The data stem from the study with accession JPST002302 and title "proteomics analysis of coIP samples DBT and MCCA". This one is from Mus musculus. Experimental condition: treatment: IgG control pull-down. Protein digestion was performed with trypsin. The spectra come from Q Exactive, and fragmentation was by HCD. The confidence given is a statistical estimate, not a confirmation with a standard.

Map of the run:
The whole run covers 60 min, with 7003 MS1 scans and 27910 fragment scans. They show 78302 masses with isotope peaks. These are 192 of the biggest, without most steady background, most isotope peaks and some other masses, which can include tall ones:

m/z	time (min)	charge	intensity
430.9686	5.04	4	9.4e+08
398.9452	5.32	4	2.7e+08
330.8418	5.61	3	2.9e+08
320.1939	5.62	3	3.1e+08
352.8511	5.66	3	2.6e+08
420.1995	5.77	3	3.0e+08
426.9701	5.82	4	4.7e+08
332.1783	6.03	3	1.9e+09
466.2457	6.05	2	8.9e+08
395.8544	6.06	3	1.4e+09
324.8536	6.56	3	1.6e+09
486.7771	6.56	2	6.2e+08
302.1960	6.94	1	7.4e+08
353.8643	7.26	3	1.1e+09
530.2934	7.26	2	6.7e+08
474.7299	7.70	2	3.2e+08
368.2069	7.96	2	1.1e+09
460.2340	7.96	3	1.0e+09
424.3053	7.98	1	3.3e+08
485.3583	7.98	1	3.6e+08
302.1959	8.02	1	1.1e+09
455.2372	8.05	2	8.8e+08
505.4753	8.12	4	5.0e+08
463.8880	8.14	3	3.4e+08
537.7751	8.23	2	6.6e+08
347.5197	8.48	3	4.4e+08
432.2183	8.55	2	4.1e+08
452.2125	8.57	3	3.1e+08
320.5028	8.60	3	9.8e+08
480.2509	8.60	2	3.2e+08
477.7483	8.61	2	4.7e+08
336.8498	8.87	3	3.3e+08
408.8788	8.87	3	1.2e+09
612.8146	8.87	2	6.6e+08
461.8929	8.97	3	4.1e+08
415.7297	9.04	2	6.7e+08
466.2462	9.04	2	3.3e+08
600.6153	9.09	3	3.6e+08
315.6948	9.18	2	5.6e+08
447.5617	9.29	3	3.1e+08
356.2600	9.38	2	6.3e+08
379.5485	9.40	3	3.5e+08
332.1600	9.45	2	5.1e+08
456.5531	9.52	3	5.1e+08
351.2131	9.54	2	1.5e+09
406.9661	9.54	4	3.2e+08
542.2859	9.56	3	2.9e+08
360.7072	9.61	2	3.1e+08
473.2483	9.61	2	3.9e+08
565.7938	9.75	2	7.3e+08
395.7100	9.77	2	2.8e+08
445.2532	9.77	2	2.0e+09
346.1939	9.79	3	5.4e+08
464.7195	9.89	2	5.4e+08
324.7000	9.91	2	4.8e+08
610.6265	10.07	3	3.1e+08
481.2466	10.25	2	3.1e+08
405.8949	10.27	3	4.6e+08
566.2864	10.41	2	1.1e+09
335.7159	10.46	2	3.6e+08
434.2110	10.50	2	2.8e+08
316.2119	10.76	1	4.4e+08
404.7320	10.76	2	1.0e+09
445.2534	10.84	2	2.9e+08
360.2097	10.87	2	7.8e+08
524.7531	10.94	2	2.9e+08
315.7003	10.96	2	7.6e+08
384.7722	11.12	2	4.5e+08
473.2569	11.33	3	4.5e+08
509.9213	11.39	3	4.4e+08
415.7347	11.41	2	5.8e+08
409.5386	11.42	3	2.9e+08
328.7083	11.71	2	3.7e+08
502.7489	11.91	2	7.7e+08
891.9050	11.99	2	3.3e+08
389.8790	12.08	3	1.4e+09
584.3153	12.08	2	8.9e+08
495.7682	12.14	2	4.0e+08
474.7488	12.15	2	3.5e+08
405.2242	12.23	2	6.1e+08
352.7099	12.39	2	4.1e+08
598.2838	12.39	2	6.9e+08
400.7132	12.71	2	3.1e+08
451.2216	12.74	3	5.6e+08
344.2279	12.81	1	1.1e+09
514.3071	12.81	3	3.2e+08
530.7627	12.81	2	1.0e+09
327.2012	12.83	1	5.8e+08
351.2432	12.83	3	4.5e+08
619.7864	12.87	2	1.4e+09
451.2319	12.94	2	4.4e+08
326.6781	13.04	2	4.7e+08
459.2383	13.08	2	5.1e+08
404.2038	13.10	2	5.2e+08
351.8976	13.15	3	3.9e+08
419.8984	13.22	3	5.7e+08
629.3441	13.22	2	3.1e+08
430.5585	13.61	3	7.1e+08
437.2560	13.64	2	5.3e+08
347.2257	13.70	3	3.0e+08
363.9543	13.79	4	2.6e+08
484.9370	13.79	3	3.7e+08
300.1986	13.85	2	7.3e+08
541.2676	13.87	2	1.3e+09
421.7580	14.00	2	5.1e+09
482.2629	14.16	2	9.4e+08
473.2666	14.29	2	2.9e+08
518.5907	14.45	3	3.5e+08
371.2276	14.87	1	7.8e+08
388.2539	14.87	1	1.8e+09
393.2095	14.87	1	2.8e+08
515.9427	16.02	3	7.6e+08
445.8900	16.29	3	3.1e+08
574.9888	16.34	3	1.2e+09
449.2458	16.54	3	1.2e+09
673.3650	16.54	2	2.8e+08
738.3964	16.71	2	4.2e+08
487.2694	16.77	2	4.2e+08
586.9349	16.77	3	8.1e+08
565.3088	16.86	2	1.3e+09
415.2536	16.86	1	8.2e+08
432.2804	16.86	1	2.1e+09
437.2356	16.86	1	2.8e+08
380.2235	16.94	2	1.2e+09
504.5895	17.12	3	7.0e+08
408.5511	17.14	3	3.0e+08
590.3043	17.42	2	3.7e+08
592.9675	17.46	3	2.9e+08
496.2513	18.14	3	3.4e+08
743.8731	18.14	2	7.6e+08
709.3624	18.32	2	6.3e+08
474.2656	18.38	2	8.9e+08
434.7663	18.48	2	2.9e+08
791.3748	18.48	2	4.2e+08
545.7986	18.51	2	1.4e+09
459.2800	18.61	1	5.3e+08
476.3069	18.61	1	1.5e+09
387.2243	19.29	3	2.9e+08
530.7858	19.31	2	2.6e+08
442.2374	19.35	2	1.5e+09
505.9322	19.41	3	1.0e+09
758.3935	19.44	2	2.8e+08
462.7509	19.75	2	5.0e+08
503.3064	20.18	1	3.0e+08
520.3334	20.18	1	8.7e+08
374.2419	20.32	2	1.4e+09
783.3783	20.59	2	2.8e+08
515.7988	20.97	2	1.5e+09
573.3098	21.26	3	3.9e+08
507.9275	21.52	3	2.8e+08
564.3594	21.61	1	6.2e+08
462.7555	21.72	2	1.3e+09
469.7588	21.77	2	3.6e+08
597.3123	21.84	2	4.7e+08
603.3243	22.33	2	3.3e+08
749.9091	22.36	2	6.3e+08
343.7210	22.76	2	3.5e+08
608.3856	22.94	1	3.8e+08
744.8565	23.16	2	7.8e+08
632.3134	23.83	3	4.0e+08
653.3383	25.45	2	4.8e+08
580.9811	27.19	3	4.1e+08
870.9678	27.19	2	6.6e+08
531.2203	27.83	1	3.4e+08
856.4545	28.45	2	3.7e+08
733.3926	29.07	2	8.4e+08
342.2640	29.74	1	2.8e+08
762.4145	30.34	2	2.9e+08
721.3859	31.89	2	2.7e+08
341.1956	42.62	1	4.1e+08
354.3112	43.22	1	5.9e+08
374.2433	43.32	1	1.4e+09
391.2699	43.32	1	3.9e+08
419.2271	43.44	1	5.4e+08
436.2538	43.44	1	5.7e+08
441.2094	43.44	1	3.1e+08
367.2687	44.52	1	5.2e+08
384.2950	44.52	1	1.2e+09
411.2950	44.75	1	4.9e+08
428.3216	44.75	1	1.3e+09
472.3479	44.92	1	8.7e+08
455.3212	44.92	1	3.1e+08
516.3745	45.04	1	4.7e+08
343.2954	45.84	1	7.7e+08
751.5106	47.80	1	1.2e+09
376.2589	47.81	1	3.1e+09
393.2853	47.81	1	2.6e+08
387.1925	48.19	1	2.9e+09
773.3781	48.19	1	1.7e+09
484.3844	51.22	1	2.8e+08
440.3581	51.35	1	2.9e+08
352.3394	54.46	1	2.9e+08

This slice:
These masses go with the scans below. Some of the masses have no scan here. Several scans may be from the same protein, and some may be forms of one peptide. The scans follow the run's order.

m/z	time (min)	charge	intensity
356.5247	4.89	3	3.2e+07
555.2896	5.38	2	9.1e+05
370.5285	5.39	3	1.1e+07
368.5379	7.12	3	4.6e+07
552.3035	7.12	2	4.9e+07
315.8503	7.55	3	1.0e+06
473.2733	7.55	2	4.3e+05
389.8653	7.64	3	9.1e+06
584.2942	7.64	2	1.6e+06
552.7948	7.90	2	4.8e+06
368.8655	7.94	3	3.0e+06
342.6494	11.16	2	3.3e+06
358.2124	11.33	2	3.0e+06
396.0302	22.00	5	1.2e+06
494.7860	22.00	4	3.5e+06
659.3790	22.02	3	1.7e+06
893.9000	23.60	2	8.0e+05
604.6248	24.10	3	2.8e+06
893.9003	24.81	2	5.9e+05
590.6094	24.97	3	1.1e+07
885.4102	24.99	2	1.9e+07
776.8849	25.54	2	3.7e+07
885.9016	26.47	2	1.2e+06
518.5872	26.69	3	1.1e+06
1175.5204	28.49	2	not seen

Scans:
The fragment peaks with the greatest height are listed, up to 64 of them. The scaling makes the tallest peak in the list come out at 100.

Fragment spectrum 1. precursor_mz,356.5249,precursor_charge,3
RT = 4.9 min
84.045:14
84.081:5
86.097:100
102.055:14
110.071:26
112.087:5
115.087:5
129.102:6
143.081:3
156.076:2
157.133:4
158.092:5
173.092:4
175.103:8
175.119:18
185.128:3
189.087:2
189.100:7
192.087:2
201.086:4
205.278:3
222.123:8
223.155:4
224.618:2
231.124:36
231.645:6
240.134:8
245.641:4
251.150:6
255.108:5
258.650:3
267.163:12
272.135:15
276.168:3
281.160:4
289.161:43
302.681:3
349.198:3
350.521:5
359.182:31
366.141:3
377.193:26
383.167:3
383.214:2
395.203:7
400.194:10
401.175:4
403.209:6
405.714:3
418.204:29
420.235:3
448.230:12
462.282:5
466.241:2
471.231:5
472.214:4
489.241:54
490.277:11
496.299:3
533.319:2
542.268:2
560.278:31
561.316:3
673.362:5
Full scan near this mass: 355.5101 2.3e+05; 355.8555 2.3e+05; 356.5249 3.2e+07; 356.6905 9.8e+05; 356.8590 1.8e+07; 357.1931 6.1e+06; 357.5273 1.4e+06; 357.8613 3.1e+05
Sequence: EKHLAAENR (99%)
Peak annotations: {"imm L/I": 86.097, "y4": 489.241, "y2": 289.161, "y5": 560.278, "y3": 418.204, "b3-H2O": 377.193, "imm H": 110.071, "y1": 175.119, "y2-NH3": 272.135, "imm E-H2O": 84.045, "a1": 102.055, "b4-H2O": 490.277, "y3-H2O": 400.194, "b2-H2O": 240.134, "b3": 395.203, "b3-H2O++": 189.100, "int(HL)": 251.150, "p-H2O+++": 350.521, "int(AA-CO)": 115.087, "y6": 673.362, "imm R-NH3": 112.087, "imm K-NH3": 84.081, "y4-H2O": 471.231, "y1-NH3": 158.092, "int(LA-CO)": 157.133, "int(HL-CO)": 223.155, "b5-H2O++": 281.160, "b4-H2O++": 245.641, "y3-NH3": 401.175, "int(AE)": 201.086, "y4-NH3": 472.214, "int(AE-CO)": 173.092, "int(AA)": 143.081, "y7++": 405.714, "b5-H2O": 561.316, "int(LA)": 185.128, "y5-H2O": 542.268}

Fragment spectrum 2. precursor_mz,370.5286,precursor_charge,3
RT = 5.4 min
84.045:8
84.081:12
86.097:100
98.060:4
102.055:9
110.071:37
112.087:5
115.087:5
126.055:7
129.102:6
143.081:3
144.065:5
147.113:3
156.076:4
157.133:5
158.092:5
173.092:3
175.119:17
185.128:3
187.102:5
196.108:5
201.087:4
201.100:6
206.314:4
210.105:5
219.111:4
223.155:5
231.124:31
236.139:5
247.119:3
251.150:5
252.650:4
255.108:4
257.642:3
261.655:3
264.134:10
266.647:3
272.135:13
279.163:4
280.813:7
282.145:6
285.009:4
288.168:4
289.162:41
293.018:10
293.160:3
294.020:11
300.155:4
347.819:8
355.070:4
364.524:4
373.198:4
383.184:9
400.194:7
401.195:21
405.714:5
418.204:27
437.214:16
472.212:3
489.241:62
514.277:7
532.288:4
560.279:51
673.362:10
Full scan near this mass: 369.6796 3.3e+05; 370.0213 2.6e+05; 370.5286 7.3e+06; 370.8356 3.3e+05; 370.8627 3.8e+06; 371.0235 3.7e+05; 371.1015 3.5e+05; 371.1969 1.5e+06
Relative to scan 1, the neutral mass is about 42.01 Da heavier. Recurring here: that scan's y1, y2, y3, y4, y5, y6 and y7++. Moved by the same mass: scan 1's b3 to 437.214.
Sequence: EK[Acetyl]HLAAENR (75%); or [Acetyl]-EKHLAAENR (25%)
Peak annotations, assuming the first: {"imm L/I": 86.097, "y4": 489.241, "y5": 560.279, "y2": 289.162, "imm H": 110.071, "y3": 418.204, "y1": 175.119, "b3": 437.214, "y2-NH3": 272.135, "y6": 673.362, "a1": 102.055, "imm E-H2O": 84.045, "y3-H2O": 400.194, "b2-H2O": 282.145, "imm R-NH3": 112.087, "int(HL)": 251.150, "int(AA-CO)": 115.087, "y1-NH3": 158.092, "y7++": 405.714, "int(LA-CO)": 157.133, "b3-H2O++": 210.105, "int(HL-CO)": 223.155, "b2": 300.155, "int(AE)": 201.087, "b4-H2O": 532.288, "p-H2O+++": 364.524, "b3++": 219.111, "int(AA)": 143.081, "y4-NH3": 472.212, "b4-H2O++": 266.647, "int(AE-CO)": 173.092, "int(LA)": 185.128}

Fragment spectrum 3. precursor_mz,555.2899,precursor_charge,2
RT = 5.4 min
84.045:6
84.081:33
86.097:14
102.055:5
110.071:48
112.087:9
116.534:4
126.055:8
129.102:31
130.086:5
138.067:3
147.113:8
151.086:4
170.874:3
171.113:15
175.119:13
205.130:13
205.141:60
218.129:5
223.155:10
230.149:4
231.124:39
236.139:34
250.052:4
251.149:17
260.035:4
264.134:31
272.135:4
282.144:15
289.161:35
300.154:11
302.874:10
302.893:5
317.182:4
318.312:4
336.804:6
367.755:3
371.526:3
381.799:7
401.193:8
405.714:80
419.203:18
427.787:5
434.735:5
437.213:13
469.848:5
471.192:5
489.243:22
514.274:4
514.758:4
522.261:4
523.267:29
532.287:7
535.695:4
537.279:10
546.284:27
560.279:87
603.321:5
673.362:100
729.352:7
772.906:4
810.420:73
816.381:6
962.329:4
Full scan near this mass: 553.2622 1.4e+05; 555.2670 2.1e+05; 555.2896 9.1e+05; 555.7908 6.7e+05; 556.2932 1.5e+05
Compared with scan 1, the neutral mass is about 42.01 Da heavier. Shared peaks include scan 1's y1, y2, y4, y5, y6 and y7++. Shifted by that mass: scan 1's b3 to 437.213.
Sequence: EK[Acetyl]HLAAENR (85%); or [Acetyl]-EKHLAAENR (15%)
Peak annotations, assuming the first: {"y6": 673.362, "y5": 560.279, "y7++": 405.714, "y7": 810.420, "imm H": 110.071, "y2": 289.161, "p-H2O++": 546.284, "y4": 489.243, "b3-H2O": 419.203, "int(HL)": 251.149, "b2-H2O": 282.144, "imm L/I": 86.097, "b3": 437.213, "y1": 175.119, "b2": 300.154, "int(HL-CO)": 223.155, "imm R-NH3": 112.087, "b4-H2O": 532.287, "imm E-H2O": 84.045, "a1": 102.055, "b5-H2O": 603.321, "y2-NH3": 272.135}

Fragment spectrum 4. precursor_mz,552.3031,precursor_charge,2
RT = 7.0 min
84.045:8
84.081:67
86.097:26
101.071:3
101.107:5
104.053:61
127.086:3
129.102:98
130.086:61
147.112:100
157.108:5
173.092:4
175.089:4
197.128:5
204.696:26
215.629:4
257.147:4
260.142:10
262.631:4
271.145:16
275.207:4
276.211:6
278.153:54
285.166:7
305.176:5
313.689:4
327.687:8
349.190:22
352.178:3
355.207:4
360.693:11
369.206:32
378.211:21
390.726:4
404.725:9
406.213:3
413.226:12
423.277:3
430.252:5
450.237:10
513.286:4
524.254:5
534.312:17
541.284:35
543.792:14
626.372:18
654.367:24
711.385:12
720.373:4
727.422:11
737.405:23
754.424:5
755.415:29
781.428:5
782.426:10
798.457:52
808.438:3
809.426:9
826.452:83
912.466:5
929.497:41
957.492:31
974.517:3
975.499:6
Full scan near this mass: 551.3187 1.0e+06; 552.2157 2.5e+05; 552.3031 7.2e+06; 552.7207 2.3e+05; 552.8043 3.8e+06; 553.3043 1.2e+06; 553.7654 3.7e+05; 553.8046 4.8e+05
Sequence: RQQQLTAMK (99%)
Peak annotations: {"y1": 147.112, "y1-H2O": 129.102, "b7": 826.452, "imm K-NH3": 84.081, "y1-NH3": 130.086, "imm M": 104.053, "y2": 278.153, "a7": 798.457, "a8": 929.497, "b4": 541.284, "b6-H2O++": 369.206, "b8": 957.492, "b6": 755.415, "imm L/I": 86.097, "b5": 654.367, "b6-H2O": 737.405, "y3": 349.190, "b6++": 378.211, "a5": 626.372, "b4++": 271.145, "p-NH3++": 543.792, "b3": 413.226, "a6": 727.422, "y2-H2O": 260.142, "y4": 450.237, "b7-H2O++": 404.725, "b7-NH3": 809.426, "b5++": 327.687, "imm Q-NH3": 84.045, "b2": 285.166, "b4-NH3": 524.254, "imm K": 101.107, "a4": 513.286, "int(TA)": 173.092, "b4-NH3++": 262.631, "b7-H2O": 808.438, "imm Q": 101.071}

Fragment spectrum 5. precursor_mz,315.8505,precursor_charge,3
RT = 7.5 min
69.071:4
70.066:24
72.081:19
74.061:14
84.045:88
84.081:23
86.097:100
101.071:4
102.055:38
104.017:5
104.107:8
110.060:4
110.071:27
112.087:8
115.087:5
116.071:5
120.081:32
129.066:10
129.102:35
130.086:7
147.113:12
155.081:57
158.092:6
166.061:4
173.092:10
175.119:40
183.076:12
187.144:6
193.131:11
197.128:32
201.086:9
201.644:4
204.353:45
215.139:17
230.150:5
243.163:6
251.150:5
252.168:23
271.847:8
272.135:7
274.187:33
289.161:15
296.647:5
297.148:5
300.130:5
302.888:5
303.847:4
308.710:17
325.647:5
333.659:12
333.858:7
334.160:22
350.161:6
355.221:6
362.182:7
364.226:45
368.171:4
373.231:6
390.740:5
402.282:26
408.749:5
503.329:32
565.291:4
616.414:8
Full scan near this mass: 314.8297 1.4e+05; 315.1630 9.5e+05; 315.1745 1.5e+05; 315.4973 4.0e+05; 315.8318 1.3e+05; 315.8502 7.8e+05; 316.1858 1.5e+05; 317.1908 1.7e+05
Sequence: EAELTKVR (99%)
Peak annotations: {"imm L/I": 86.097, "imm E-H2O": 84.045, "y6-H2O++": 364.226, "y1": 175.119, "a1": 102.055, "y2": 274.187, "y4": 503.329, "int(LT-H2O)": 197.128, "y3": 402.282, "imm K-NH3": 84.081, "y4++": 252.168, "imm V": 72.081, "y5++": 308.710, "int(LT)": 215.139, "imm T": 74.061, "b2-H2O": 183.076, "y3-NH3++": 193.131, "a2": 173.092, "b2": 201.086, "imm R-NH3": 112.087, "y5": 616.414, "y6++": 373.231, "y1-NH3": 158.092, "int(LT-CO)": 187.144, "y4-H2O++": 243.163, "int(TK)": 230.150, "y7++": 408.749, "y3++": 201.644}

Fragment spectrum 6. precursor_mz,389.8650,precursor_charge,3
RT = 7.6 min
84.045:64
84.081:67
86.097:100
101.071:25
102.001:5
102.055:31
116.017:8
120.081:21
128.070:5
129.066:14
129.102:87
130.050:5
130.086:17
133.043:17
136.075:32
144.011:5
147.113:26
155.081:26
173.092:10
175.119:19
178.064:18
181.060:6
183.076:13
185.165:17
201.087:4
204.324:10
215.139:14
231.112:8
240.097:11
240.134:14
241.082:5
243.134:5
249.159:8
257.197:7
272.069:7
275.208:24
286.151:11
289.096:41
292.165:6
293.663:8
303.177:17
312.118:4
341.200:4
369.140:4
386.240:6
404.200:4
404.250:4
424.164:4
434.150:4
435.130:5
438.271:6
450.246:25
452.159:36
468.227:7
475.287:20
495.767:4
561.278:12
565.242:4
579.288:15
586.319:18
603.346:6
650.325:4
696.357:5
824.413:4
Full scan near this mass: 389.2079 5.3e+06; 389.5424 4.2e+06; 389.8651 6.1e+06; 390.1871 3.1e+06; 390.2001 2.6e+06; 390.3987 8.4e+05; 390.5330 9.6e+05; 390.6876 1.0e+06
Sequence: C[Carbamidomethyl]QYLQAEKK (99%)
Peak annotations: {"imm L/I": 86.097, "y1-H2O": 129.102, "imm K-NH3": 84.081, "imm E-H2O": 84.045, "b2": 289.096, "b3": 452.159, "imm Y": 136.075, "imm E": 102.055, "y1": 147.113, "imm Q": 101.071, "y2": 275.208, "y4": 475.287, "y5-NH3": 586.319, "a1": 133.043, "y1-NH3": 130.086, "y5-NH3++": 293.663, "b2-NH3": 272.069, "y2-H2O": 257.197, "y3-H2O": 386.240, "y5": 603.346, "b3-NH3": 435.130, "b4": 565.242, "y8-NH3++": 495.767, "y3": 404.250, "b3-H2O": 434.150, "a3": 424.164}

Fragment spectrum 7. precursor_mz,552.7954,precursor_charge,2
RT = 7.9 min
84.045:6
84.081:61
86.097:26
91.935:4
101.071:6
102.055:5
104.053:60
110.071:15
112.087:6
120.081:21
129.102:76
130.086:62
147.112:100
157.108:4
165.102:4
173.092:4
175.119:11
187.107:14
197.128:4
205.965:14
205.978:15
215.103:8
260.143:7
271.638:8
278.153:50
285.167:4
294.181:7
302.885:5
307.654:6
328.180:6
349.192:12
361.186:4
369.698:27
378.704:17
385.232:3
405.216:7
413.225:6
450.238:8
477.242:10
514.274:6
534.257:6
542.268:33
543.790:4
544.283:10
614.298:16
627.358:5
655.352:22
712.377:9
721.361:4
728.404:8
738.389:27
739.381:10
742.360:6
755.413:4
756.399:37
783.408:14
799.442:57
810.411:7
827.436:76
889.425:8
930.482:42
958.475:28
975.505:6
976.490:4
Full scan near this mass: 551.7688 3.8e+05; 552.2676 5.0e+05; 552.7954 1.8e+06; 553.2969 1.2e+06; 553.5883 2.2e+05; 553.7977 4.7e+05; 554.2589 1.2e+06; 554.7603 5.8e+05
Compared with scan 4, the neutral mass is about 0.98 Da heavier. Shared peaks include scan 4's b2, b3, y1, y2, y3 and y4. Moved by the same mass, divided by the ion's charge: that scan's b4 to 542.268, b4++ to 271.638, b5 to 655.352, b5++ to 328.180, b6 to 756.399.
Sequence: RQQQ[Deamidated]LTAMK (95%)
Peak annotations: {"y1": 147.112, "y1-H2O": 129.102, "b7": 827.436, "y1-NH3": 130.086, "imm K-NH3": 84.081, "imm M": 104.053, "a7": 799.442, "y2": 278.153, "a8": 930.482, "b6": 756.399, "b4": 542.268, "b8": 958.475, "b6-H2O++": 369.698, "b6-H2O": 738.389, "imm L/I": 86.097, "b5": 655.352, "b6++": 378.704, "y3": 349.192, "p-NH3++": 544.283, "a6": 728.404, "y4": 450.238, "b4++": 271.638, "y2-H2O": 260.143, "b7-NH3": 810.411, "b7-H2O++": 405.216, "imm Q": 101.071, "b3": 413.225, "imm R-NH3": 112.087, "b5++": 328.180, "imm Q-NH3": 84.045, "a4": 514.274, "a5": 627.358, "b2": 285.167, "int(TA)": 173.092, "p-H2O++": 543.790, "a3": 385.232}

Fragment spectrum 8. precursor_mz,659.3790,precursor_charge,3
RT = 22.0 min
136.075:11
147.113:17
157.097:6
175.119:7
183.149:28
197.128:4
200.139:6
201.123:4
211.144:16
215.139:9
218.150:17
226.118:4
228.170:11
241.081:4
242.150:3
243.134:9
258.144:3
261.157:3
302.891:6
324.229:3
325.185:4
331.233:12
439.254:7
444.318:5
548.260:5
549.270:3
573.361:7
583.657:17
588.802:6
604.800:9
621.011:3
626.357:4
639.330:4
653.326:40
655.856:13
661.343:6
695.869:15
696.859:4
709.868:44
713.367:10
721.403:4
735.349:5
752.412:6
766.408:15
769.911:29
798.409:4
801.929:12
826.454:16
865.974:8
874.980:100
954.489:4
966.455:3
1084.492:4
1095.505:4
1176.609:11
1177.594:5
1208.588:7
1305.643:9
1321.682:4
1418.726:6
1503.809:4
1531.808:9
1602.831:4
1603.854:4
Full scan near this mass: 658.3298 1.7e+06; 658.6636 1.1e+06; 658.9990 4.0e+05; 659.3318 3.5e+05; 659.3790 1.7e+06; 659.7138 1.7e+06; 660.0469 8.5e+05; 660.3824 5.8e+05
Sequence: VKPLLN[Deamidated]SIRHEDELLAK (99%)
Peak annotations: {"y15++": 874.980, "y13++": 769.911, "y2": 218.150, "y15+++": 583.657, "y1": 147.113, "y14++": 826.454, "b2-NH3": 211.144, "y11++": 655.856, "y3": 331.233, "b2": 228.170, "y12++": 713.367, "int(EL)": 243.134, "int(EL-CO)": 215.139, "y15-H2O++": 865.974, "y5": 573.361, "int(PLLN[Deamidated])": 439.254, "y2-H2O": 200.139, "y4": 444.318, "y8": 954.489, "y2-NH3": 201.123, "y16+++": 626.357, "int(PLL)": 324.229}

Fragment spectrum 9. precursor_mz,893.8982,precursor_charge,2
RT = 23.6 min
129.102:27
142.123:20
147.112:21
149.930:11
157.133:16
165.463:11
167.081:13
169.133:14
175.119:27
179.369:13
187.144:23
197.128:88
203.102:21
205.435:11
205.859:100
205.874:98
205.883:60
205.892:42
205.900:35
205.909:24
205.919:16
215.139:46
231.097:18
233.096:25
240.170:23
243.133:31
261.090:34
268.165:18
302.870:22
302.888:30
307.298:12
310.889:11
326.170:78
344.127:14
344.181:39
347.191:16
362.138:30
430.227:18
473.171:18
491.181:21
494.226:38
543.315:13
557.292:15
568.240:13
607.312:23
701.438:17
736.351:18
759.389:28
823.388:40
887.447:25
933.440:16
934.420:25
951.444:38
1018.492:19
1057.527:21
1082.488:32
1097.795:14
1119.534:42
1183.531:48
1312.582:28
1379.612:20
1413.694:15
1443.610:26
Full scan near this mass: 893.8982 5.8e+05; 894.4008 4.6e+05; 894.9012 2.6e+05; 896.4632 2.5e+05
Sequence: LTEMETMQSQ[Deamidated]LM[Oxidation]AEK (99%)
Peak annotations: {"b2-H2O": 197.128, "b3-H2O": 326.170, "y10": 1183.531, "b2": 215.139, "y10-CH4SO": 1119.534, "y7": 823.388, "b3": 344.181, "y4": 494.226, "y8": 951.444, "y9": 1082.488, "int(TEM)": 362.138, "y7-CH4SO": 759.389, "y11": 1312.582, "y1-H2O": 129.102, "y12": 1443.610, "y8-NH3": 934.420, "y8-CH4SO": 887.447, "y5": 607.312, "a2": 187.144, "y1": 147.112, "int(TEME)": 491.181, "y12-CH4SO": 1379.612, "y9-CH4SO": 1018.492, "y6": 736.351, "y4-CH4SO": 430.227, "y3": 347.191, "y8-H2O": 933.440, "int(TEM-H2O)": 344.127, "y5-CH4SO": 543.315}

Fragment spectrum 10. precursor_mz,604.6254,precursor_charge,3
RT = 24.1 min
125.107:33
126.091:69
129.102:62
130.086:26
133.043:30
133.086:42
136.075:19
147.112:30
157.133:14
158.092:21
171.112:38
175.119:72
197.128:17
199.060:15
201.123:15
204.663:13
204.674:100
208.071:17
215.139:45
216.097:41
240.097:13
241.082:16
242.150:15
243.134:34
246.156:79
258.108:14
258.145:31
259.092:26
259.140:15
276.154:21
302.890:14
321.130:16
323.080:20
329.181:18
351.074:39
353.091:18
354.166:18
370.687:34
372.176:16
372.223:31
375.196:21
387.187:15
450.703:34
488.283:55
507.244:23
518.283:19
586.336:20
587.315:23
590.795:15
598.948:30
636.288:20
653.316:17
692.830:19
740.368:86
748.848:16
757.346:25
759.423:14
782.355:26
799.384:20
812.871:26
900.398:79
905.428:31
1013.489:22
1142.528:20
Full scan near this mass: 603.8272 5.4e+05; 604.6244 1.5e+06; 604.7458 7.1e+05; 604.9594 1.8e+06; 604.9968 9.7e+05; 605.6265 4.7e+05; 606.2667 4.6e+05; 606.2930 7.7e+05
Sequence: [Acetyl]-KQELEEIC[Carbamidomethyl]HDLEAR (95%)
Peak annotations: {"y6": 740.368, "y7": 900.398, "y2": 246.156, "y1": 175.119, "y4": 488.283, "int(EL-CO)": 215.139, "b1": 171.112, "y7++": 450.703, "int(EL)": 243.134, "y6++": 370.687, "imm C(cam)": 133.043, "p-NH3+++": 598.948, "b6-NH3": 782.355, "int(EE)": 259.092, "y13-NH3++": 812.871, "y12++": 757.346, "y8++": 507.244, "y8": 1013.489, "y3": 375.196, "y1-NH3": 158.092, "y10++": 636.288, "b6": 799.384, "y9": 1142.528, "y11++": 692.830, "int(ELE-H2O)": 354.166, "b5-NH3": 653.316, "int(EE-H2O)": 241.082, "int(ELE)": 372.176, "int(QE)": 258.108, "int(QE-H2O)": 240.097}

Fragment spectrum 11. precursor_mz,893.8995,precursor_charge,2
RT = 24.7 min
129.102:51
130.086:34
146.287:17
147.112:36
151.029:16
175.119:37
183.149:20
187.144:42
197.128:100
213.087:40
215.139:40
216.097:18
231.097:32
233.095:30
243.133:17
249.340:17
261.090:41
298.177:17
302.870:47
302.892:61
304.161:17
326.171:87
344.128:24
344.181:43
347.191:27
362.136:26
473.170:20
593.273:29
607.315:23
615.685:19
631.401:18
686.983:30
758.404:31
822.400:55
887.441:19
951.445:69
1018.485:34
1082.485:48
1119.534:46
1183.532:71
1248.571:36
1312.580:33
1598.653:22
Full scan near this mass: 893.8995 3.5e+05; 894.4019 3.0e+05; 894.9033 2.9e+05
Same precursor as scan 9. A modification may sit on another residue here, which would move the fragments between the two sites. The peaks in common include that scan's b3, y1, y3, y5, y8, y9, y10 and y11.
Sequence: LTEMETMQ[Deamidated]SQLM[Oxidation]AEK (98%)
Peak annotations: {"b2-H2O": 197.128, "b3-H2O": 326.171, "y10": 1183.532, "y8": 951.445, "y7": 822.400, "y1-H2O": 129.102, "y9": 1082.485, "y10-CH4SO": 1119.534, "b3": 344.181, "a2": 187.144, "int(EM)": 261.090, "int(TE-H2O)": 213.087, "b2": 215.139, "y1": 147.112, "y11-CH4SO": 1248.571, "y1-NH3": 130.086, "y9-CH4SO": 1018.485, "y11": 1312.580, "int(TE)": 231.097, "y7-CH4SO": 758.404, "int(TM)": 233.095, "y3": 347.191, "int(TEM)": 362.136, "int(TEM-H2O)": 344.128, "y5": 607.315, "y8-CH4SO": 887.441, "int(SQ)": 216.097}

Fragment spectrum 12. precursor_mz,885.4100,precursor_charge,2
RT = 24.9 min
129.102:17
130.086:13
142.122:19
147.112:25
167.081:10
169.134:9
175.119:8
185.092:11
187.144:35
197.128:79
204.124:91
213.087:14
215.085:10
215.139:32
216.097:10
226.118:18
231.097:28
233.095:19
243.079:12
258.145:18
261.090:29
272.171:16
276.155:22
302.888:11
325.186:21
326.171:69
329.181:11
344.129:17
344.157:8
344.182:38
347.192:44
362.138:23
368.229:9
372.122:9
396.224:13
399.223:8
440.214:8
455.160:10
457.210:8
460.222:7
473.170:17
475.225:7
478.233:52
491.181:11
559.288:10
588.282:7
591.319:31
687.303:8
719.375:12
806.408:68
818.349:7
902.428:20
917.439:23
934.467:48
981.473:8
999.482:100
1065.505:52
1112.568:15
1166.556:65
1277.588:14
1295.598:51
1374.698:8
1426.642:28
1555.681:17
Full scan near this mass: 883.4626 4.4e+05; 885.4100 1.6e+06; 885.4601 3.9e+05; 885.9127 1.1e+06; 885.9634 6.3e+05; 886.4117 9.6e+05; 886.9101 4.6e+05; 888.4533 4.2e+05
Compared with scan 9, the neutral mass is about 16.98 Da lighter. The peaks in common include that scan's b2, b3, y1 and y3. Shifted by that mass: scan 9's y6 to 719.375, y7 to 806.408, y8 to 934.467, y9 to 1065.505, y10 to 1166.556.
Sequence: LTEMETMQSQLMAEK (99%)
Peak annotations: {"b2-H2O": 197.128, "b3-H2O": 326.171, "y7": 806.408, "y10": 1166.556, "y9": 1065.505, "y4": 478.233, "y11": 1295.598, "y8": 934.467, "y3": 347.192, "b3": 344.182, "a2": 187.144, "b2": 215.139, "y5": 591.319, "int(EM)": 261.090, "int(TE)": 231.097, "y12": 1426.642, "y1": 147.112, "y8-NH3": 917.439, "int(TEM)": 362.138, "y2": 276.155, "int(TM)": 233.095, "y2-H2O": 258.145, "int(TEM-H2O)": 344.129, "y13": 1555.681, "y1-H2O": 129.102, "int(TE-H2O)": 213.087, "y11-H2O": 1277.588, "y1-NH3": 130.086, "int(EM-H2O)": 243.079, "y6": 719.375, "int(TEME)": 491.181, "y3-H2O": 329.181, "int(TM-H2O)": 215.085, "int(QS)": 216.097, "int(QSQ)": 344.157, "b6-H2O": 687.303, "b4-H2O": 457.210, "y4-H2O": 460.222, "b4": 475.225, "b7-H2O": 818.349}
Probable co-eluting peptide: APQVYVLPPPAEEMTK [z=2] - b4 396.224, b5 559.288, y8 902.428, y9 999.482, y10 1112.568, y12 1374.698

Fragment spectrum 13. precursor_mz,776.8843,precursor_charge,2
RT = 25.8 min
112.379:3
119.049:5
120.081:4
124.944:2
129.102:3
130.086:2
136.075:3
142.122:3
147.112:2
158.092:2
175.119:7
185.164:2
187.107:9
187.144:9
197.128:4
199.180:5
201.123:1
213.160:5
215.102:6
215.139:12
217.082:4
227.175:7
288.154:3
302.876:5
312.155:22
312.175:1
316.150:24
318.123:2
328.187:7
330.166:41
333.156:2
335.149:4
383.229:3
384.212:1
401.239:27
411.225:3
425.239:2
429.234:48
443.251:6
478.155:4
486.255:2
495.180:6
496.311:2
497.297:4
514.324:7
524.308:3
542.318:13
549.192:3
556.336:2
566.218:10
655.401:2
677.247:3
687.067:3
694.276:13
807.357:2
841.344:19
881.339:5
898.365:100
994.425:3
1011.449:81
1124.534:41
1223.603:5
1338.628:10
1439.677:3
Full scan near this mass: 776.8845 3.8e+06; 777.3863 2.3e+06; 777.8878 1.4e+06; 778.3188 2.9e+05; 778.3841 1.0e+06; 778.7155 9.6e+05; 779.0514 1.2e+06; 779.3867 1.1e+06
Sequence: ITDVIIGFQAC[Carbamidomethyl]C[Carbamidomethyl]R (99%)
Peak annotations: {"y7": 898.365, "y8": 1011.449, "b4": 429.234, "y9": 1124.534, "b3": 330.166, "a4": 401.239, "int(TDV)": 316.150, "b3-H2O": 312.155, "y6": 841.344, "y5": 694.276, "b5": 542.318, "b2": 215.139, "y4": 566.218, "y11": 1338.628, "int(DV-CO)": 187.107, "a2": 187.144, "a5": 514.324, "int(DVI)": 328.187, "int(II)": 227.175, "y1": 175.119, "y3": 495.180, "int(DV)": 215.102, "int(II-CO)": 199.180, "y10": 1223.603, "y7-NH3": 881.339, "int(VI)": 213.160, "b2-H2O": 197.128, "y2": 335.149, "int(TD)": 217.082, "y3-NH3": 478.155, "imm F": 120.081, "b4-H2O": 411.225, "b5-H2O": 524.308, "y5-NH3": 677.247, "y8-NH3": 994.425, "y12": 1439.677, "y4-NH3": 549.192, "y1-NH3": 158.092, "y2-NH3": 318.123, "int(VI-CO)": 185.164, "int(GFQ)": 333.156, "b6": 655.401}

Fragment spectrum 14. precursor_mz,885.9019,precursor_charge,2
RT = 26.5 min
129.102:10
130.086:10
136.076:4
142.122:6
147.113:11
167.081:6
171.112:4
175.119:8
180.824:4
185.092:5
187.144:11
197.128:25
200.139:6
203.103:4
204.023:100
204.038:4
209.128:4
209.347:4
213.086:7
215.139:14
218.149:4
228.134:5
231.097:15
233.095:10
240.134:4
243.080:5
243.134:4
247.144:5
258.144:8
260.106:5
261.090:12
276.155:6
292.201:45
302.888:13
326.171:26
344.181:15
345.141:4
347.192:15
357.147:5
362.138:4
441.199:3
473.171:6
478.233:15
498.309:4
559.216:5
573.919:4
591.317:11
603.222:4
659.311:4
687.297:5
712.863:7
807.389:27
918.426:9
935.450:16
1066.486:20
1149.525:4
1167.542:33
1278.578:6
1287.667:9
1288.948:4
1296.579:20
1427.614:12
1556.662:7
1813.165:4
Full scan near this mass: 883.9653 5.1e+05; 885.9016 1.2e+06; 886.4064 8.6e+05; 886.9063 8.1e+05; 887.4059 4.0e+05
Against scan 12, this peptide measures about 0.98 Da heavier. Recurring here: scan 12's b2, b3, y1, y2, y3, y4 and y5. Moved by the same mass: that scan's y7 to 807.389, y8 to 935.450, y9 to 1066.486, y10 to 1167.542, y11 to 1296.579.
Sequence: LTEMETMQSQ[Deamidated]LMAEK (95%)
Peak annotations: {"y10": 1167.542, "y7": 807.389, "b3-H2O": 326.171, "b2-H2O": 197.128, "y9": 1066.486, "y11": 1296.579, "y8": 935.450, "y3": 347.192, "b3": 344.181, "y4": 478.233, "int(TE)": 231.097, "b2": 215.139, "int(EM)": 261.090, "y12": 1427.614, "a2": 187.144, "y1": 147.113, "y5": 591.317, "y1-NH3": 130.086, "int(TM)": 233.095, "y1-H2O": 129.102, "y8-NH3": 918.426, "y2-H2O": 258.144, "y13": 1556.662, "int(TE-H2O)": 213.086, "y11-H2O": 1278.578, "y2": 276.155, "int(MQ)": 260.106, "b6-H2O": 687.297, "int(EM-H2O)": 243.080, "int(Q[Deamidated]L)": 243.134, "int(TEM)": 362.138, "int(TE-CO)": 203.103, "int(QSQ[Deamidated])": 345.141, "y10-H2O": 1149.525}

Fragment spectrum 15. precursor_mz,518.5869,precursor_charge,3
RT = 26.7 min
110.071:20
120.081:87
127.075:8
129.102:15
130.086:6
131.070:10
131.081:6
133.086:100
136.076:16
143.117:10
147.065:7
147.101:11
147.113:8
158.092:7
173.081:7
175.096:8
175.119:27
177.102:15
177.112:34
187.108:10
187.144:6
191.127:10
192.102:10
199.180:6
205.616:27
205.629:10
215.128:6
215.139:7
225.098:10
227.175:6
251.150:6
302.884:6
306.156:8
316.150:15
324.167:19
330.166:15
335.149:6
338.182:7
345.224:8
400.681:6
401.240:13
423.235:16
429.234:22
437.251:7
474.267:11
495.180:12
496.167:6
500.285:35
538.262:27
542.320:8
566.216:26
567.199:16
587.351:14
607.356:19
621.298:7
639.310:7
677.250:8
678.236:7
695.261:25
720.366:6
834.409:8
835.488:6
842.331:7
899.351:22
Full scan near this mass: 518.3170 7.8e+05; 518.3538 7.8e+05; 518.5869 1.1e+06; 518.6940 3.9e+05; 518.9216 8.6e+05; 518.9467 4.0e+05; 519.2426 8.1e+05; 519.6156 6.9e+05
Against scan 13, the neutral mass is about 0.98 Da heavier. Shared peaks include scan 13's b2, b3, b4, b5, y1, y2, y3 and y4. Shifted by that mass: that scan's y5 to 695.261, y6 to 842.331, y7 to 899.351.
Sequence: ITDVIIGFQ[Deamidated]AC[Carbamidomethyl]C[Carbamidomethyl]R (95%)
Peak annotations: {"imm F": 120.081, "y1": 175.119, "y4": 566.216, "y5": 695.261, "y7": 899.351, "b4": 429.234, "int(TDV)": 316.150, "b3": 330.166, "a4": 401.240, "y3": 495.180, "b5": 542.320, "y6": 842.331, "b2": 215.139, "y1-NH3": 158.092, "y5-NH3": 678.236, "a2": 187.144, "y2": 335.149}

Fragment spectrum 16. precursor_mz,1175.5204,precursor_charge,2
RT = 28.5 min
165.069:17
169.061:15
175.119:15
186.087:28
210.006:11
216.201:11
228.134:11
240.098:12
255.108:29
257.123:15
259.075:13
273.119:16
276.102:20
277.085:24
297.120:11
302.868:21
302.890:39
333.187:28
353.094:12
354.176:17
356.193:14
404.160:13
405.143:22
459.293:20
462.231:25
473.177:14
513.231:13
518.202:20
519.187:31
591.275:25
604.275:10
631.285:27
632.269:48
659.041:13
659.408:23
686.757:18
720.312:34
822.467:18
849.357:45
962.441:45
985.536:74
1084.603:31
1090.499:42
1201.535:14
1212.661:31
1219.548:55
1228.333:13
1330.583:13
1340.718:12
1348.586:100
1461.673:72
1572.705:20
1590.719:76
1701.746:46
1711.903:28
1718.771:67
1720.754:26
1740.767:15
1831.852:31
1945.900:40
Sequence: M[Oxidation]Q[Deamidated]QNIQELEEQLEEEESAR (50%); or M[Oxidation]QQ[Deamidated]NIQELEEQLEEEESAR (35%); or M[Oxidation]QQNIQELEEQLEEEESAR selected as M+1 (10%)
Peak annotations, assuming the first: {"y11": 1348.586, "y13": 1590.719, "y12": 1461.673, "y14": 1718.771, "y10": 1219.548, "b5": 632.269, "y14-NH3": 1701.746, "y7": 849.357, "y8": 962.441, "y9": 1090.499, "y16": 1945.900, "y6": 720.312, "b4": 519.187, "y15": 1831.852, "y3": 333.187, "y5": 591.275, "y4": 462.231, "b2": 277.085, "b3": 405.143, "y13-H2O": 1572.705, "y1": 175.119, "int(QNI)": 356.193, "y10-H2O": 1201.535, "y11-H2O": 1330.583, "b2-H2O": 259.075, "int(NI)": 228.134, "a5": 604.275}

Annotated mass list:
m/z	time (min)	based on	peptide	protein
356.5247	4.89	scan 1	EKHLAAENR	Myh9
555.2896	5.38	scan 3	EK[Acetyl]HLAAENR (site uncertain)	Myh9
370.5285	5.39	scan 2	EK[Acetyl]HLAAENR (site uncertain)	Myh9
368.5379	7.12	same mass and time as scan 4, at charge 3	RQQQLTAMK	Myh9 (or a close relative)
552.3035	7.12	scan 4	RQQQLTAMK	Myh9 (or a close relative)
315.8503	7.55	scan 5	EAELTKVR	Myh9
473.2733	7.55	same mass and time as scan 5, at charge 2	EAELTKVR	Myh9
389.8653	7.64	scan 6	C[Carbamidomethyl]QYLQAEKK	Myh9
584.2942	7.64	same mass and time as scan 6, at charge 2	C[Carbamidomethyl]QYLQAEKK	Myh9
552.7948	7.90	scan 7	RQQQ[Deamidated]LTAMK	Myh9 (or a close relative)
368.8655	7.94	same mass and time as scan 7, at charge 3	RQQQ[Deamidated]LTAMK	Myh9 (or a close relative)
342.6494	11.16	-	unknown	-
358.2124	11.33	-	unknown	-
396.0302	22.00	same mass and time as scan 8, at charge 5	VKPLLN[Deamidated]SIRHEDELLAK	Myh9
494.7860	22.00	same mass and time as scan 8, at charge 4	VKPLLN[Deamidated]SIRHEDELLAK	Myh9
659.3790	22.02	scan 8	VKPLLN[Deamidated]SIRHEDELLAK	Myh9
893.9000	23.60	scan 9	LTEMETMQSQ[Deamidated]LM[Oxidation]AEK	Myh9
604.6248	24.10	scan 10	[Acetyl]-KQELEEIC[Carbamidomethyl]HDLEAR	Myh9
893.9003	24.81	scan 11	LTEMETMQ[Deamidated]SQLM[Oxidation]AEK	Myh9
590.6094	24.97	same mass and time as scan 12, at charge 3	LTEMETMQSQLMAEK	Myh9
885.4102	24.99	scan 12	LTEMETMQSQLMAEK	Myh9
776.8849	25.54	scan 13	ITDVIIGFQAC[Carbamidomethyl]C[Carbamidomethyl]R	Myh9
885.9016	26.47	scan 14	LTEMETMQSQ[Deamidated]LMAEK	Myh9
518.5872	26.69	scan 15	ITDVIIGFQ[Deamidated]AC[Carbamidomethyl]C[Carbamidomethyl]R	Myh9
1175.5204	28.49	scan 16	M[Oxidation]Q[Deamidated]QNIQELEEQLEEEESAR (modification uncertain)	Myh9

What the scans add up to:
- Scans 1, 2, 3, 4, 5, 6, 7, 8, 9, 10, 11, 12, 13, 14, 15 and 16: 9 peptides of Myosin-9 (Myh9, Q8VDD5). These scans cover residues 779-791, 802-810, 834-882, 910-923, 931-939 and 941-959 of its 1960 residues. 1 of the peptides could also come from a close relative.